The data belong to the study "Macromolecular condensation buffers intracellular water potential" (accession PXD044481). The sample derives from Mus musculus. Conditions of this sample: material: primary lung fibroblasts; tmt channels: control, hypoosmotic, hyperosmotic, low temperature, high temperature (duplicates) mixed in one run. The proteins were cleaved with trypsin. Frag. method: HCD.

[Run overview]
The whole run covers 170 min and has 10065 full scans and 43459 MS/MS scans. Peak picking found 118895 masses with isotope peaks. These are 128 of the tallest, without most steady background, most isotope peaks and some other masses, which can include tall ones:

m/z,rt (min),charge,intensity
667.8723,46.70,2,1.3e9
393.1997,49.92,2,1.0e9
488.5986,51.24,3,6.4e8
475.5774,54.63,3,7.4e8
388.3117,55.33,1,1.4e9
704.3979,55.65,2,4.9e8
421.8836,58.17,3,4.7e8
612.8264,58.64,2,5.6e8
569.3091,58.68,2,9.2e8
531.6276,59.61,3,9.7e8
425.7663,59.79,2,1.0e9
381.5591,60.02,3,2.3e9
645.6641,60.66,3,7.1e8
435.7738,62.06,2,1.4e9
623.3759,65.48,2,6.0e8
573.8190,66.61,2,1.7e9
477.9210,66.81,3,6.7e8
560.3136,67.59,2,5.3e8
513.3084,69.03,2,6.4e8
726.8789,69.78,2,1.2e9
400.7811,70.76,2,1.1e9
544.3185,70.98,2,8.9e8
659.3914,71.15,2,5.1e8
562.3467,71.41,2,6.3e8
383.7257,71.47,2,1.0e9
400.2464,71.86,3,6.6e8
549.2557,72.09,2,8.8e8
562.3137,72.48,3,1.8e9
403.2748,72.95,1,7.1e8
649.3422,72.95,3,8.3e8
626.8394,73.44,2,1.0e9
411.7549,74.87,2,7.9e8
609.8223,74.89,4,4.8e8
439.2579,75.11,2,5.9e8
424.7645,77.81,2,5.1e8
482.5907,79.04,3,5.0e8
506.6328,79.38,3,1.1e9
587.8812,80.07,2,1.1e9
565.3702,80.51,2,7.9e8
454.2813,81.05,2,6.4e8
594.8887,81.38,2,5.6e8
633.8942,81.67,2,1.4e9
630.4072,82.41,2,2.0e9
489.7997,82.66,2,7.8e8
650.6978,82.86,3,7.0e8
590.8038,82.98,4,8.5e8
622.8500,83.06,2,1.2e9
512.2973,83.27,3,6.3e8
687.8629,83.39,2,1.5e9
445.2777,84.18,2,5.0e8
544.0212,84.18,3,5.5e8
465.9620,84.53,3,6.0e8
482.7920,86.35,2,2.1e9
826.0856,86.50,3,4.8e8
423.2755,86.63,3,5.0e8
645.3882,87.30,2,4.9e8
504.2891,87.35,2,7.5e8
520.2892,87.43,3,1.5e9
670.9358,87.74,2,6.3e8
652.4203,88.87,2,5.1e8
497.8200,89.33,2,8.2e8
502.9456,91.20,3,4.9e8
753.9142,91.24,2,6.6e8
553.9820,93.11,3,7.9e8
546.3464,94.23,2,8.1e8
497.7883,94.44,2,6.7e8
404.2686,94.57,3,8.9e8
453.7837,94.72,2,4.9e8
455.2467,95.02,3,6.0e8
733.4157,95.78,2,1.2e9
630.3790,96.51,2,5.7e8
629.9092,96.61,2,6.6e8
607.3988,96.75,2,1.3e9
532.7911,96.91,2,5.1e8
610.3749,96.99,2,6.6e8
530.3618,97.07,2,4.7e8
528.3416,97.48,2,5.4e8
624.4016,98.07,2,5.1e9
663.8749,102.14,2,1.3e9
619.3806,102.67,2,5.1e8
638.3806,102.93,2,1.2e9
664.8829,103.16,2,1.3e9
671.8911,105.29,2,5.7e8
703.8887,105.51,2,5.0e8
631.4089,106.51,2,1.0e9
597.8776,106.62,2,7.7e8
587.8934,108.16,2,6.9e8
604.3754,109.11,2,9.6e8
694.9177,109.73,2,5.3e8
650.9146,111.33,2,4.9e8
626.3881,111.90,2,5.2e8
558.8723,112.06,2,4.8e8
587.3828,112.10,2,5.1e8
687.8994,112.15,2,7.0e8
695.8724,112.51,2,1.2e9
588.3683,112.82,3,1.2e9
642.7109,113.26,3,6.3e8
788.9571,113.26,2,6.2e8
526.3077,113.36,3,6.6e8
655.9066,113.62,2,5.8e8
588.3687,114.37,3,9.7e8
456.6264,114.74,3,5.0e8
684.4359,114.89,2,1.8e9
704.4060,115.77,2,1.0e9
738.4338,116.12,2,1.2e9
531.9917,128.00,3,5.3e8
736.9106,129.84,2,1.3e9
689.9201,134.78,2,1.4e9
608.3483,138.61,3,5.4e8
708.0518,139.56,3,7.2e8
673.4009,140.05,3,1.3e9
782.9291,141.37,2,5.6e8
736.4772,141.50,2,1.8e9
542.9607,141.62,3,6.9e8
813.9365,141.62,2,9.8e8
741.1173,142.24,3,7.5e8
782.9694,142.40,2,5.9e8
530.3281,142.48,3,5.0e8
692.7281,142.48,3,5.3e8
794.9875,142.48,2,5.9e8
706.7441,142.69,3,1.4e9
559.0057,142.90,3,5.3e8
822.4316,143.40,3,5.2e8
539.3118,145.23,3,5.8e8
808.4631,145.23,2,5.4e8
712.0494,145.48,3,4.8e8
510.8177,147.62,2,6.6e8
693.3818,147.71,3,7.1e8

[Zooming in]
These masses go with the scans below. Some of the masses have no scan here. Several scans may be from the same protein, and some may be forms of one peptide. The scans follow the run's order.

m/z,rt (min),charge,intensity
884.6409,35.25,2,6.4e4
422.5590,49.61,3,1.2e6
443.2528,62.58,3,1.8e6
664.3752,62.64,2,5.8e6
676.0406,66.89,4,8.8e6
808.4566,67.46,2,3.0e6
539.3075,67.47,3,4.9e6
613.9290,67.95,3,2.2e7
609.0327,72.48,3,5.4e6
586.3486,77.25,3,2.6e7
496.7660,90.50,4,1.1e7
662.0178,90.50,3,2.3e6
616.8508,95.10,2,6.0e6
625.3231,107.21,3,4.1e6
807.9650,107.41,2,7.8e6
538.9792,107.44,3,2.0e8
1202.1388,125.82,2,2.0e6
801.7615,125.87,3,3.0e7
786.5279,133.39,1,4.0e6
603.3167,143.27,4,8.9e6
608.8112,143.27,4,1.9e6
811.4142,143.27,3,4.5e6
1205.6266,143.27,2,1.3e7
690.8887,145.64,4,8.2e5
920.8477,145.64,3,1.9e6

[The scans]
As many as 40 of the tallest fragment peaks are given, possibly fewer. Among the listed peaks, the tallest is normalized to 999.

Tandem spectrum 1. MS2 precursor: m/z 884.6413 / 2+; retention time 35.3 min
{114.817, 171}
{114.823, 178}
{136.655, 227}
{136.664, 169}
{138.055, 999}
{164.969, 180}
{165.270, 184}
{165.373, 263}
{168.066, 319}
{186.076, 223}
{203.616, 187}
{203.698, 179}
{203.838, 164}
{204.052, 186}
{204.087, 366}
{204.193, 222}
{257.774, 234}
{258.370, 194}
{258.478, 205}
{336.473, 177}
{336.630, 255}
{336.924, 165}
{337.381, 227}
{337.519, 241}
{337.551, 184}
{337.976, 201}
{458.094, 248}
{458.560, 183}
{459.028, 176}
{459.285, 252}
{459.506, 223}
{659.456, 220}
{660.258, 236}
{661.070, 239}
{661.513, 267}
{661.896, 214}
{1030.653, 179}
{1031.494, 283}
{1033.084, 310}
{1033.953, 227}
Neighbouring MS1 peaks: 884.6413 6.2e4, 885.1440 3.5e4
Ions assigned: nothing assigned
Possible identities: no peptide assigned

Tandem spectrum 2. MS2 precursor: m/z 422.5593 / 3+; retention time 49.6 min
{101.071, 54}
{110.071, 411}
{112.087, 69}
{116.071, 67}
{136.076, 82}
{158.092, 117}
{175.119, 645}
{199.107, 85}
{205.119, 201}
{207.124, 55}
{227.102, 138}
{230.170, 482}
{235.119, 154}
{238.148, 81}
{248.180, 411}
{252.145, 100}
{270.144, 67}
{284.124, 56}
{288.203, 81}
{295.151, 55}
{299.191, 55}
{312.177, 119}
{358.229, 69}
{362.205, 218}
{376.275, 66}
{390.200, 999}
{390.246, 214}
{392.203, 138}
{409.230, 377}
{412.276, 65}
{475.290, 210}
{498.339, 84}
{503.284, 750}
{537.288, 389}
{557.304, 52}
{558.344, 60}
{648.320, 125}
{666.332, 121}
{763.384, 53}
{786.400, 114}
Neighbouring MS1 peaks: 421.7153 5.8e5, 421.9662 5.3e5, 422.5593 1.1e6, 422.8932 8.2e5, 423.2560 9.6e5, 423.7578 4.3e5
Ions assigned: y1 +R 175.119, y2 +H 312.177, y3 +P 409.230, y3++ 205.119, y5 +GA 537.288, y6 +E 666.332, y7 +P 763.384, b1 +[+229.1629]-C[+57.0215] 390.200, b2 +L 503.284, b5 +PEG 786.400, y1-NH3 158.092, y2-NH3 295.151, y3-NH3 392.203, y6-H2O 648.320, a1 362.205, a2 475.290, internal PE-CO 199.107, internal PH-CO 207.124, internal PE 227.102, internal PH 235.119, internal PEG 284.124, immonium H 110.071, immonium R-NH3 112.087, intact tag 230.170
Possible identities:
1) [+229.1629]-C[+57.0215]LPEGAPHR	very strong, 99%

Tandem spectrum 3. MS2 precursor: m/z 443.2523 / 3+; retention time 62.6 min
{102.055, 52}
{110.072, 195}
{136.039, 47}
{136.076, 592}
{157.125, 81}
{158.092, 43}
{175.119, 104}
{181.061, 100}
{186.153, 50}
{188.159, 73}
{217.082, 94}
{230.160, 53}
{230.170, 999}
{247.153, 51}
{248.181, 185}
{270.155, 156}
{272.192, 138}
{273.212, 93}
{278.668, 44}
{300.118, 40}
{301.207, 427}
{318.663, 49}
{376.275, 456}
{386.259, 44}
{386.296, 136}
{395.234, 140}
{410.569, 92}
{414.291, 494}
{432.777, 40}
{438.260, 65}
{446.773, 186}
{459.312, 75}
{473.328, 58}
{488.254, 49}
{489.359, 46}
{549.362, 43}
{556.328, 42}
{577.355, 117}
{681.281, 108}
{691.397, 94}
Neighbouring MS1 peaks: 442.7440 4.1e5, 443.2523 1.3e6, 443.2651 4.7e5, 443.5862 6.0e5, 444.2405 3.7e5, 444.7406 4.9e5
Ions assigned: y1 +K[+229.1629] 376.275, b1 +[+229.1629]-A 301.207, b2 +I 414.291, b3 +Y 577.355, b4 +N 691.397, y2-CH4SO 459.312, a1 273.212, a2 386.296, a3 549.362, immonium Y 136.076, intact tag 230.170
Possible identities:
1) [+229.1629]-AIYNNM[+15.9949]K[+229.1629]	very strong, 98%

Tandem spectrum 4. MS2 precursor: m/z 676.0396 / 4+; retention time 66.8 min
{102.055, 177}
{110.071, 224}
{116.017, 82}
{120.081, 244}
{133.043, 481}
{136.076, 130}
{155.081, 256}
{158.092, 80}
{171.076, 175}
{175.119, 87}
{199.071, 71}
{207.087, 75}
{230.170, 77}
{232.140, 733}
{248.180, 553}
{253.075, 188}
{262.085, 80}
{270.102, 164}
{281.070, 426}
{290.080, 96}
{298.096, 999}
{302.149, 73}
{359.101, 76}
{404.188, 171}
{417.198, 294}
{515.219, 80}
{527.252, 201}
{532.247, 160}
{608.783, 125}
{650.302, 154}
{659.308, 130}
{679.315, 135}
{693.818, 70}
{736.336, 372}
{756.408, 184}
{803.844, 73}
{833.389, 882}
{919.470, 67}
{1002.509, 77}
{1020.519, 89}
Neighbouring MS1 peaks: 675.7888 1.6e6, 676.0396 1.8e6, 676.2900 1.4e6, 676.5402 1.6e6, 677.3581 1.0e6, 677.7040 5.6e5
Ions assigned: y1 +R 175.119, y2 +G 232.140, y4 +GD 404.188, y5 +Q 532.247, y6 +F 679.315, y7 +G 736.336, y8 +P 833.389, y8++ 417.198, b9++ 608.783, b10++ +T 659.308, b12++ +C[+57.0215]E 803.844, y1-NH3 158.092, y5-NH3 515.219, b10-H2O++ 650.302, internal PG 155.081, internal TC[+57.0215] 262.085, internal C[+57.0215]E 290.080, internal PGF 302.149, immonium E 102.055, immonium H 110.071, immonium F 120.081, immonium C(cam) 133.043, immonium Y 136.076, intact tag 230.170
Possible identities:
1) [+229.1629]-C[+57.0215]HPGTGVDYTC[+57.0215]EC[+57.0215]TPGFQGDGR via the M+1 peak	very strong, 99%

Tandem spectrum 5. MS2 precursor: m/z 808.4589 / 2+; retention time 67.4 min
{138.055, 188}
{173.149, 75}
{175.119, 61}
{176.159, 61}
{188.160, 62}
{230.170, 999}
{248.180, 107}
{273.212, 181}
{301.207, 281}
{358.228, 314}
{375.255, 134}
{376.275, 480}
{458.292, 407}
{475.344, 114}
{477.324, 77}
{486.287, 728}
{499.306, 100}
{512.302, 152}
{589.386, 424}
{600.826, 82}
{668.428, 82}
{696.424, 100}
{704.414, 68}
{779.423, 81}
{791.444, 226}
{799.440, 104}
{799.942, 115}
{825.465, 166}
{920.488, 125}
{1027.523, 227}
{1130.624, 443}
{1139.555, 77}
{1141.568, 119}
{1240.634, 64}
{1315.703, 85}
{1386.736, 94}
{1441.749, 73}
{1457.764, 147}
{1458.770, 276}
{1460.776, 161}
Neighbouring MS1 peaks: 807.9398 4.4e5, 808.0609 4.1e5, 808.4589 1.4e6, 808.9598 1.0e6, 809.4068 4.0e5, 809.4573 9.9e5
Ions assigned: y1 +K[+229.1629] 376.275, y2 +V 475.344, y3 +N 589.386, y4 +D 704.414, y5 +S 791.444, y6 +E 920.488, y8 +PL 1130.624, y10 +GQ 1315.703, b1 +[+229.1629]-A 301.207, b2 +G 358.228, b3 +Q 486.287, b5 +PL 696.424, b6 +E 825.465, b8 +SD 1027.523, b9 +N 1141.568, b10 +V 1240.634, a1 273.212, a3 458.292, a5 668.428, precursor-NH3++ 799.942, intact tag 230.170
Possible identities:
1) [+229.1629]-AGQPLESDNVK[+229.1629]	very strong, 99%

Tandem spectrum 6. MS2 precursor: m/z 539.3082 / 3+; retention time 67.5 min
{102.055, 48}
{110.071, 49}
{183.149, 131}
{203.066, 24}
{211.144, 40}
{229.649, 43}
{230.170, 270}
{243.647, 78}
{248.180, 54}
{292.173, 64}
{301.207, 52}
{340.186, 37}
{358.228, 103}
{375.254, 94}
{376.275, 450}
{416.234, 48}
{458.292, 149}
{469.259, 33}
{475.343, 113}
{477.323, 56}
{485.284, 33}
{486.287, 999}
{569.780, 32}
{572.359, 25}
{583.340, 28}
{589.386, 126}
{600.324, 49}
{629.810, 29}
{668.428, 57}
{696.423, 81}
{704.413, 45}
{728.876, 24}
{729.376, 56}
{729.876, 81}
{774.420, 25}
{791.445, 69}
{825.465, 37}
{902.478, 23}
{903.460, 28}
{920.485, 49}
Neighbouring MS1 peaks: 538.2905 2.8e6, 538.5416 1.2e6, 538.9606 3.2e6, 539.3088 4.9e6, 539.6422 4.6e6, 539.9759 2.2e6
The same neutral mass as scan 5, at another charge and at about the same time. The peaks in common include that scan's b5, b6, y1, y2, y3, y4, y5 and y6.
Ions assigned: y1 +K[+229.1629] 376.275, y2 +V 475.343, y3 +N 589.386, y4 +D 704.413, y5 +S 791.445, y6 +E 920.485, b1 +[+229.1629]-A 301.207, b2 +G 358.228, b3 +Q 486.287, b4 +P 583.340, b5 +L 696.423, b6 +E 825.465, y3-NH3 572.359, y5-NH3 774.420, y6-H2O 902.478, y6-NH3 903.460, b3-NH3 469.259, a3 458.292, a5 668.428, internal PL-CO 183.149, internal SD 203.066, internal PL 211.144, internal PLE 340.186, immonium E 102.055, intact tag 230.170
Possible identities:
1) [+229.1629]-AGQPLESDNVK[+229.1629]	very strong, 99%

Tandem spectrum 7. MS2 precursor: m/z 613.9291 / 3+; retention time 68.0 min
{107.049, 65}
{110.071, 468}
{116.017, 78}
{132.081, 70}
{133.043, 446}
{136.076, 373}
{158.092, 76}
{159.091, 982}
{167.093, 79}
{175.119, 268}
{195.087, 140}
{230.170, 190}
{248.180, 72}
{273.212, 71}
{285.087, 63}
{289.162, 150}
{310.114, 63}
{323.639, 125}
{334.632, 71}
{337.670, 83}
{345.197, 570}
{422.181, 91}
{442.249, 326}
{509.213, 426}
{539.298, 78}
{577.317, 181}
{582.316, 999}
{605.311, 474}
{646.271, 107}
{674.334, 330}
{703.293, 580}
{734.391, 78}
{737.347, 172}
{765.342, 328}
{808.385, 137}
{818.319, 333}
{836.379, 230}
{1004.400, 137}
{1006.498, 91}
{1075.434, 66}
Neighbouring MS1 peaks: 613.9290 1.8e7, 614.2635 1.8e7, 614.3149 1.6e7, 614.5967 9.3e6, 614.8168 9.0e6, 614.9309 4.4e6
Ions assigned: y1 +R 175.119, y3 +C[+57.0215]S 422.181, y4 +S 509.213, y5 +H 646.271, y5++ 323.639, y6 +G 703.293, y7 +D 818.319, y8 +W 1004.400, y9 +A 1075.434, b1 +[+229.1629]-D 345.197, b2 +P 442.249, b3 +Y 605.311, b4 +C[+57.0215] 765.342, b5 +A 836.379, y1-NH3 158.092, a3 577.317, a4 737.347, a5 808.385, internal GH-CO 167.093, internal GH 195.087, internal DGH 310.114, immonium H 110.071, immonium C(cam) 133.043, immonium Y 136.076, immonium W 159.091, intact tag 230.170
Possible identities:
1) [+229.1629]-DPYC[+57.0215]AWDGHSC[+57.0215]SR	very strong, 99%

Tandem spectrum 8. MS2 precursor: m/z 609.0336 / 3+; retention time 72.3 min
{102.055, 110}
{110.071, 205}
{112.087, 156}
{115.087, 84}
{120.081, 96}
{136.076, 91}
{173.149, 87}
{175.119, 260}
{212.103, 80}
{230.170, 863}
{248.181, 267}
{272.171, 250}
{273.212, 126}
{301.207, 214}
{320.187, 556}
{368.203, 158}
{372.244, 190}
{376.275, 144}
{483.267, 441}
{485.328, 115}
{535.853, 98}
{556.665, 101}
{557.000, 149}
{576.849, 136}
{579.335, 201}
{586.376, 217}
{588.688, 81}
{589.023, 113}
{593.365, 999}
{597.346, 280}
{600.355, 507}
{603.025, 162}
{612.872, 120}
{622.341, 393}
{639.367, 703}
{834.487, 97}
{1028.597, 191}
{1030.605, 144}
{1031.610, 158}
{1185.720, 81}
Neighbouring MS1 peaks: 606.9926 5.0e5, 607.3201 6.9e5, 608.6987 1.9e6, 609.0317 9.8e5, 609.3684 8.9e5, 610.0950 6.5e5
Ions assigned: y1 +R 175.119, y2 +P 272.171, y5 +PNR 639.367, y5++ 320.187, y8++ +LK[+229.1629]D 612.872, b1 +[+229.1629]-A 301.207, b2 +A 372.244, b3 +L 485.328, b4 +D 600.355, b6++ +LK[+229.1629] 535.853, b7 +D 1185.720, b7++ 593.365, y5-NH3 622.341, a1 273.212, precursor-NH3+++ 603.025, internal PN 212.103, internal PNR 368.203, internal DLK[+229.1629] 586.376, immonium R-NH3 112.087, intact tag 230.170
Possible identities:
1) [+229.1629]-AALDLK[+229.1629]DPNRPR via the M+1 peak	very strong, 99%

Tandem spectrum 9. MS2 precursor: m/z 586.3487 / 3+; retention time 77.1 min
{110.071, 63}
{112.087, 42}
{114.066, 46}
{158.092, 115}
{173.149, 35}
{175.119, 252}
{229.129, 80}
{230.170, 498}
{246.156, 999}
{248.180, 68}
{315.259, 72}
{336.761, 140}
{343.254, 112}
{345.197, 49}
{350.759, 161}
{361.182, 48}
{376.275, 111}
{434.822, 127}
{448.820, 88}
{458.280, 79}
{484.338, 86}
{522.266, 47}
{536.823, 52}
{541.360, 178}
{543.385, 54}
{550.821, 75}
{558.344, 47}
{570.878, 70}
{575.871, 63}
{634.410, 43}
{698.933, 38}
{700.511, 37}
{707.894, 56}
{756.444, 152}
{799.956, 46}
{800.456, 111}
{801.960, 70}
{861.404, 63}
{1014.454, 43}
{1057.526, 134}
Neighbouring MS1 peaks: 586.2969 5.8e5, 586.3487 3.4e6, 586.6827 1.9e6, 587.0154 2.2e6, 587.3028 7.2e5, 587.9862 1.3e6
Ions assigned: y1 +R 175.119, y2 +A 246.156, y3 +D 361.182, y8 861.404, y10 +PV 1057.526, y11++ +K[+229.1629] 707.894, b1 +[+229.1629]-L 343.254, b2 +K[+229.1629] 700.511, b2++ 350.759, b4++ +PV 448.820, b5++ +A 484.338, b6++ +N 541.360, b8++ +SV 634.410, b9++ +E 698.933, b10++ +D 756.444, y1-NH3 158.092, y2-NH3 229.129, b7-H2O++ 575.871, a1 315.259, immonium R-NH3 112.087, intact tag 230.170
Possible identities:
1) [+229.1629]-LK[+229.1629]PVANSVEDAR	very strong, 99%

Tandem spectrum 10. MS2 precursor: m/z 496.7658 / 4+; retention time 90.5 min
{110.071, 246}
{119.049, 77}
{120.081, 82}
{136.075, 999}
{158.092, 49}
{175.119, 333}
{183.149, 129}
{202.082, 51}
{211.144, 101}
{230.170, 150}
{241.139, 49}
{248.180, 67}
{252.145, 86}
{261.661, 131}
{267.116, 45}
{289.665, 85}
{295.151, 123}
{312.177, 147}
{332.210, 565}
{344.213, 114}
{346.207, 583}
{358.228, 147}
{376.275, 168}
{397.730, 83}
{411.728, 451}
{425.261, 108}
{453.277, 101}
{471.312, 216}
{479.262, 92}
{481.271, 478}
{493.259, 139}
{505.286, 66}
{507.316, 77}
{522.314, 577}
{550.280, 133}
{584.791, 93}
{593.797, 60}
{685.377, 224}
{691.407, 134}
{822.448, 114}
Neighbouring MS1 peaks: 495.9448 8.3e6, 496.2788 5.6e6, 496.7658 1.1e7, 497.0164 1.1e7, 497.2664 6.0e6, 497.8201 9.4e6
Ions assigned: y1 +R 175.119, y2 +H 312.177, y3 +I 425.261, y4 +P 522.314, y4++ 261.661, y5 +Y 685.377, b1 +[+229.1629]-N 344.213, b2 +H 481.271, b2++ 241.139, b3++ +P 289.665, b4 +L 691.407, b4++ 346.207, b5 +M 822.448, b5++ 411.728, b6++ +Y 493.259, b7++ +N 550.280, b8++ +S 593.797, y1-NH3 158.092, y2-NH3 295.151, y4-NH3 505.286, b8-H2O++ 584.791, a2 453.277, internal PL-CO 183.149, internal NS 202.082, internal PL 211.144, immonium H 110.071, immonium Y 136.075, intact tag 230.170
Possible identities:
1) [+229.1629]-NHPLMYNSIYPIHR	very strong, 99%

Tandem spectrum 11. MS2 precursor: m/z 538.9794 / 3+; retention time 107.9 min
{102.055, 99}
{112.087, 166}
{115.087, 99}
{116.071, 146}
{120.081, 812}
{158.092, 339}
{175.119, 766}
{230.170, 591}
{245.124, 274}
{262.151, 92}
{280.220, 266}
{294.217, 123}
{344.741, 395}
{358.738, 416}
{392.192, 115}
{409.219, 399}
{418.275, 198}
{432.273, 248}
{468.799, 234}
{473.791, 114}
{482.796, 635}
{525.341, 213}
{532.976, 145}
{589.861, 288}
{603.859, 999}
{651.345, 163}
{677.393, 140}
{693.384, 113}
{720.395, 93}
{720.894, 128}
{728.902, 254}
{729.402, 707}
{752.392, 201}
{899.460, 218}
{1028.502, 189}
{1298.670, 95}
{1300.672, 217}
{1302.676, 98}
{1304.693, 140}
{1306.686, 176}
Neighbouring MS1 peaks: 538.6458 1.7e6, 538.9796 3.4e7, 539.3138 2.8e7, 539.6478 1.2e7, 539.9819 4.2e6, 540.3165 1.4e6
Ions assigned: y1 +R 175.119, y2 +S 262.151, y3 +F 409.219, y5 +LE 651.345, y6 +T 752.392, y7 +F 899.460, y8 +E 1028.502, b1++ +[+229.1629]-K[+229.1629] 294.217, b2++ +E 358.738, b3++ +F 432.273, b4++ +T 482.796, b6++ +LE 603.859, b7++ +F 677.393, y1-NH3 158.092, y2-NH3 245.124, y3-NH3 392.192, b4-H2O++ 473.791, precursor-H2O+++ 532.976, immonium E 102.055, immonium R-NH3 112.087, immonium F 120.081, intact tag 230.170
Possible identities:
1) [+229.1629]-K[+229.1629]EFTLEFSR	very strong, 99%

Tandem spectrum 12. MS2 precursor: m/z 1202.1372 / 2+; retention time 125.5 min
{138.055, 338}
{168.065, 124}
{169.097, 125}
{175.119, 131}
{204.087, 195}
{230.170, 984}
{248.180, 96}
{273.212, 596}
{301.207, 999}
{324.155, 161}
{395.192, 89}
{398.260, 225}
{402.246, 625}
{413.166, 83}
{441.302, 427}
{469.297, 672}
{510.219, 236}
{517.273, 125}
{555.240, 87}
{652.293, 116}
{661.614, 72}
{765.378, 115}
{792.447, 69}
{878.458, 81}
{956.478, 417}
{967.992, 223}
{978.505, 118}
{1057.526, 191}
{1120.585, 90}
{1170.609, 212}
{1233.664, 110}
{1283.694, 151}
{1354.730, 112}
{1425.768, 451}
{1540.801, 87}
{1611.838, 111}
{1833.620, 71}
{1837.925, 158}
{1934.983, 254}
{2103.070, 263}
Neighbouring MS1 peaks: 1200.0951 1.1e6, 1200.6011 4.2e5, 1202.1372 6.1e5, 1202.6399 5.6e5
Ions assigned: y1 +R 175.119, y4 +LGG 402.246, y5 +D 517.273, y9 956.478, y10 +T 1057.526, y11 +L 1170.609, y12 +L 1283.694, y13 +A 1354.730, y14 +A 1425.768, y15 +D 1540.801, y16 +A 1611.838, y18 +PE 1837.925, y19 +P 1934.983, y19++ 967.992, y21 +PA 2103.070, b1 +[+229.1629]-A 301.207, b2 +P 398.260, b3 +A 469.297, b6 +PPE 792.447, b8 +AD 978.505, b10 +AA 1120.585, b11 +L 1233.664, a1 273.212, a3 441.302, internal PA 169.097, internal PPE 324.155, internal APPE 395.192, internal PEAD 413.166, internal PPEAD 510.219, internal PVNED 555.240, intact tag 230.170
Possible identities:
1) [+229.1629]-APAPPEADAALLTPVNEDLGGR	very strong, 99%

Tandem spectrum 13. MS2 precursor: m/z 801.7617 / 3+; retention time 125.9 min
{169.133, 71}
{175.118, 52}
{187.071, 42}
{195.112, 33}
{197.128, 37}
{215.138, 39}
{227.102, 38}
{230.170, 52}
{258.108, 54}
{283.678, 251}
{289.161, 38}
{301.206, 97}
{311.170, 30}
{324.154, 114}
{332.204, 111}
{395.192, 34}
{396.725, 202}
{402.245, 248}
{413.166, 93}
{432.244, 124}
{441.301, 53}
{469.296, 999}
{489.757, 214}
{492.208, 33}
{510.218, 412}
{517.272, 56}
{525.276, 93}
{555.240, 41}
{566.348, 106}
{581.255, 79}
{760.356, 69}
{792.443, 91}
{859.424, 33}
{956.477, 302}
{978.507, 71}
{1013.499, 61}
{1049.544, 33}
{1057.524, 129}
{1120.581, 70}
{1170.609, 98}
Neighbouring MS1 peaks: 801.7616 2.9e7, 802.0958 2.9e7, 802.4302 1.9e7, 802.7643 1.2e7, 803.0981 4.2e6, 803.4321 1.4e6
The same neutral mass as scan 12, at another charge and at about the same time. Recurring here: that scan's b8, b10, y1, y4, y5, y9, y10 and y11.
Ions assigned: y1 +R 175.118, y3 +GG 289.161, y4 +L 402.245, y5 +D 517.272, y7 +NE 760.356, y8 +V 859.424, y9 +P 956.477, y10 +T 1057.524, y11 +L 1170.609, b1 +[+229.1629]-A 301.206, b3 +PA 469.296, b4 +P 566.348, b6 +PE 792.443, b8 +AD 978.507, b9 +A 1049.544, b10 +A 1120.581, a3 441.301, internal PV-CO 169.133, internal AD 187.071, internal PP 195.112, internal PV 197.128, internal LT 215.138, internal PE 227.102, internal ADA 258.108, internal PVN 311.170, internal PPE 324.154, internal APPE 395.192, internal PEAD 413.166, internal PPEAD 510.218, internal PVNED 555.240, internal PPEADA 581.255, intact tag 230.170
Possible identities:
1) [+229.1629]-APAPPEADAALLTPVNEDLGGR	very strong, 99%

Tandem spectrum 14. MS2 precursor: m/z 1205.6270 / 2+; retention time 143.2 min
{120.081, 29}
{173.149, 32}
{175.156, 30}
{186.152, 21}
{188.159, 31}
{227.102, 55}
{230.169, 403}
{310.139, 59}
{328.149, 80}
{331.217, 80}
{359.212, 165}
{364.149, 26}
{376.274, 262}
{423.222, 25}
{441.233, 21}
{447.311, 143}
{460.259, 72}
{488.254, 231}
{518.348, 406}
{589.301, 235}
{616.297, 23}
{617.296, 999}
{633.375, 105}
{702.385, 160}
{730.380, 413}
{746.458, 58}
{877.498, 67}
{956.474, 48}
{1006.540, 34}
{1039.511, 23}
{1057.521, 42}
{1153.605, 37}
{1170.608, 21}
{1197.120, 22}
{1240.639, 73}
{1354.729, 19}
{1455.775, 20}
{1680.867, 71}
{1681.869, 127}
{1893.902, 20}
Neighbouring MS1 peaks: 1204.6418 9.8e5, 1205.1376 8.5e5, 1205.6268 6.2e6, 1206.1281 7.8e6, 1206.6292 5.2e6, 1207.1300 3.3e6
Ions assigned: y1 +K[+229.1629] 376.274, y2 +A 447.311, y3 +A 518.348, y4 +D 633.375, y5 +L 746.458, y6 +M 877.498, y7 +E 1006.540, y8 +F 1153.605, y9 +S 1240.639, y13 1680.867, b1 +[+229.1629]-E 359.212, b2 +E 488.254, b3 +E 617.296, b4 +I 730.380, b6 +PE 956.474, b7 +T 1057.521, b8 +I 1170.608, b7-H2O 1039.511, a1 331.217, a2 460.259, a3 589.301, a4 702.385, precursor-NH3++ 1197.120, internal PE 227.102, internal PET-H2O 310.139, internal PET 328.149, internal SFE 364.149, internal IPET 441.233, immonium F 120.081, intact tag 230.169, y13 isotope 1681.869
Possible identities:
1) [+229.1629]-EEEIPETISFEMLDAAK[+229.1629]	very strong, 99%

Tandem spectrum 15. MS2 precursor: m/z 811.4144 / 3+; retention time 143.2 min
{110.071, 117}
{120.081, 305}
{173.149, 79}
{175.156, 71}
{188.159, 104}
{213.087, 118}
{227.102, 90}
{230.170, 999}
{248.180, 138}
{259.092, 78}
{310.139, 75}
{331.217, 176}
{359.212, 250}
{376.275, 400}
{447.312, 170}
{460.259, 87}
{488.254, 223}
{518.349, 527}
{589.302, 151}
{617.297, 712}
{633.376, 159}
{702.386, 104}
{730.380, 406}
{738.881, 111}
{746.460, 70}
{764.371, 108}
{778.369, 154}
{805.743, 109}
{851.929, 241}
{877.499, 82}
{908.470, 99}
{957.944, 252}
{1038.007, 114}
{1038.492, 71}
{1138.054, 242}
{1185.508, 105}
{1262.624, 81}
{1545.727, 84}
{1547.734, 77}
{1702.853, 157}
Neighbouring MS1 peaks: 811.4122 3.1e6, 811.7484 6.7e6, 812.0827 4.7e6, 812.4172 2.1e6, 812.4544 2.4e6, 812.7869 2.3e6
Relative to scan 14, this peptide measures about 21.98 Da heavier. Recurring here: that scan's b3, b4, y1, y2, y3, y4, y5 and y6. Moved by the same mass: that scan's y9 to 1262.624, y13 to 1702.853.
Ions assigned: y1 +K[+229.1629] 376.275, y2 +A 447.312, y3 +A 518.349, y4 +D 633.376, y5 +L 746.460, y6 +M 877.499, y9 +SFE[+21.9819] 1262.624, y11++ +TI 738.881, y13 +PE 1702.853, y13++ 851.929, y14++ +I 908.470, b1 +[+229.1629]-E 359.212, b2 +E 488.254, b3 +E 617.297, b4 +I 730.380, a1 331.217, a2 460.259, a3 589.302, a4 702.386, precursor-NH3+++ 805.743, internal PE 227.102, internal EE 259.092, immonium F 120.081, intact tag 230.170
Possible identities:
1) [+229.1629]-EEEIPETISFEMLDAAK[+229.1629] with a sodium ion in place of a proton (+21.982 Da); the site is not settled	strong, 90%

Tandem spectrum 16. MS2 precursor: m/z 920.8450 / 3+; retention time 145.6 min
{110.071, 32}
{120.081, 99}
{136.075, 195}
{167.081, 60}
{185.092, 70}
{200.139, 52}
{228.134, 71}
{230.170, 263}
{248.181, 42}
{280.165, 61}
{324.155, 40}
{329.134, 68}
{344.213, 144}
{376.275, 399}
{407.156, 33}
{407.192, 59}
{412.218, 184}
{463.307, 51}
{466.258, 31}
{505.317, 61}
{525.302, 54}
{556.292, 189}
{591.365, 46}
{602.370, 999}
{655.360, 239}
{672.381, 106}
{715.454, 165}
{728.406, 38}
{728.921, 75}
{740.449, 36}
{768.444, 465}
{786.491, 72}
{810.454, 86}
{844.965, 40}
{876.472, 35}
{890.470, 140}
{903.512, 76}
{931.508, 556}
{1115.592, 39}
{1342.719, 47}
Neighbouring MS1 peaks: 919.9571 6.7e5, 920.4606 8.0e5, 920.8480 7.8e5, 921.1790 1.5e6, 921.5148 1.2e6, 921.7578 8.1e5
Ions assigned: y1 +K[+229.1629] 376.275, y2 +E 505.317, y3 +P 602.370, y4 +I 715.454, y5 +A 786.491, b1 +[+229.1629]-N 344.213, b3 +PD 556.292, b4 +V 655.360, b5 +L 768.444, b6 +Y 931.508, b8 +PS 1115.592, b10 +LN 1342.719, a5 740.449, a6 903.512, internal PS-H2O 167.081, internal PS 185.092, internal LN-CO 200.139, internal LN 228.134, internal GSFD 407.156, internal PSLN 412.218, internal PSLNI 525.302, immonium F 120.081, immonium Y 136.075, intact tag 230.170
Possible identities:
1) [+229.1629]-NPDVLYPSLNIGSFDLAIPEK[+229.1629]	very strong, 99%

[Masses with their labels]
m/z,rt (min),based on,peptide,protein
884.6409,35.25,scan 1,unknown,-
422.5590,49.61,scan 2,[+229.1629]-C[+57.0215]LPEGAPHR,Nid2
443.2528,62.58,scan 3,[+229.1629]-AIYNNM[+15.9949]K[+229.1629],Atp2a2 (or a close relative)
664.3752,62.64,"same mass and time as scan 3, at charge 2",[+229.1629]-AIYNNM[+15.9949]K[+229.1629],Atp2a2 (or a close relative)
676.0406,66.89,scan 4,[+229.1629]-C[+57.0215]HPGTGVDYTC[+57.0215]EC[+57.0215]TPGFQGDGR via the M+1 peak,Nid2
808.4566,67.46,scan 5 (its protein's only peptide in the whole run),[+229.1629]-AGQPLESDNVK[+229.1629],Tbc1d24 (rests on one peptide)
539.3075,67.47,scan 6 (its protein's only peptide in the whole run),[+229.1629]-AGQPLESDNVK[+229.1629],Tbc1d24 (rests on one peptide)
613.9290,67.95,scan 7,[+229.1629]-DPYC[+57.0215]AWDGHSC[+57.0215]SR,Sema3c
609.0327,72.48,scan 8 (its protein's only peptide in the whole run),[+229.1629]-AALDLK[+229.1629]DPNRPR via the M+1 peak,Rilpl1 (rests on one peptide)
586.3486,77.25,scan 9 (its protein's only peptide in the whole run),[+229.1629]-LK[+229.1629]PVANSVEDAR,Rftn1 (rests on one peptide)
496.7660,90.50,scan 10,[+229.1629]-NHPLMYNSIYPIHR,Sema3c
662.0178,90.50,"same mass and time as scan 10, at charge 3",[+229.1629]-NHPLMYNSIYPIHR,Sema3c
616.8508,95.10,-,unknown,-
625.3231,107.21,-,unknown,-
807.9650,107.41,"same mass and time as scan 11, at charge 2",[+229.1629]-K[+229.1629]EFTLEFSR,Atp2a2 (or a close relative)
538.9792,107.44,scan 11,[+229.1629]-K[+229.1629]EFTLEFSR,Atp2a2 (or a close relative)
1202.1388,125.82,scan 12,[+229.1629]-APAPPEADAALLTPVNEDLGGR,Nid2
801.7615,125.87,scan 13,[+229.1629]-APAPPEADAALLTPVNEDLGGR,Nid2
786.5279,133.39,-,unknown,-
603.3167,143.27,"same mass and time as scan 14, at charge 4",[+229.1629]-EEEIPETISFEMLDAAK[+229.1629],Fam162a
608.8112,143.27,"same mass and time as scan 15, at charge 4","[+229.1629]-EEEIPETISFEMLDAAK[+229.1629] and a sodium ion in place of a proton (+21.982 Da), position not fixed by the fragments",Fam162a
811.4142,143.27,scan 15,[+229.1629]-EEEIPETISFEMLDAAK[+229.1629] + a sodium ion in place of a proton (+21.982 Da) (site open),Fam162a
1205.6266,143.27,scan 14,[+229.1629]-EEEIPETISFEMLDAAK[+229.1629],Fam162a
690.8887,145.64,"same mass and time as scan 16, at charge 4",[+229.1629]-NPDVLYPSLNIGSFDLAIPEK[+229.1629],Alg2
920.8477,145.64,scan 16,[+229.1629]-NPDVLYPSLNIGSFDLAIPEK[+229.1629],Alg2

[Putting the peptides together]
- Scans 2, 4, 12 and 13: 3 peptides of Nidogen-2 (Nid2, O88322). These scans cover residues 421-442, 546-554 and 799-820 of its 1403 residues.
- Scans 3 and 11: 2 peptides of Sarcoplasmic/endoplasmic reticulum calcium ATPase 2 (Atp2a2, O55143). These scans cover residues 481-489 and 751-757 of its 1044 residues. Each could also come from a close relative.
- Scans 7 and 10: 2 peptides of Semaphorin-3C (Sema3c, Q62181). These scans cover residues 403-416 and 529-541 of its 751 residues.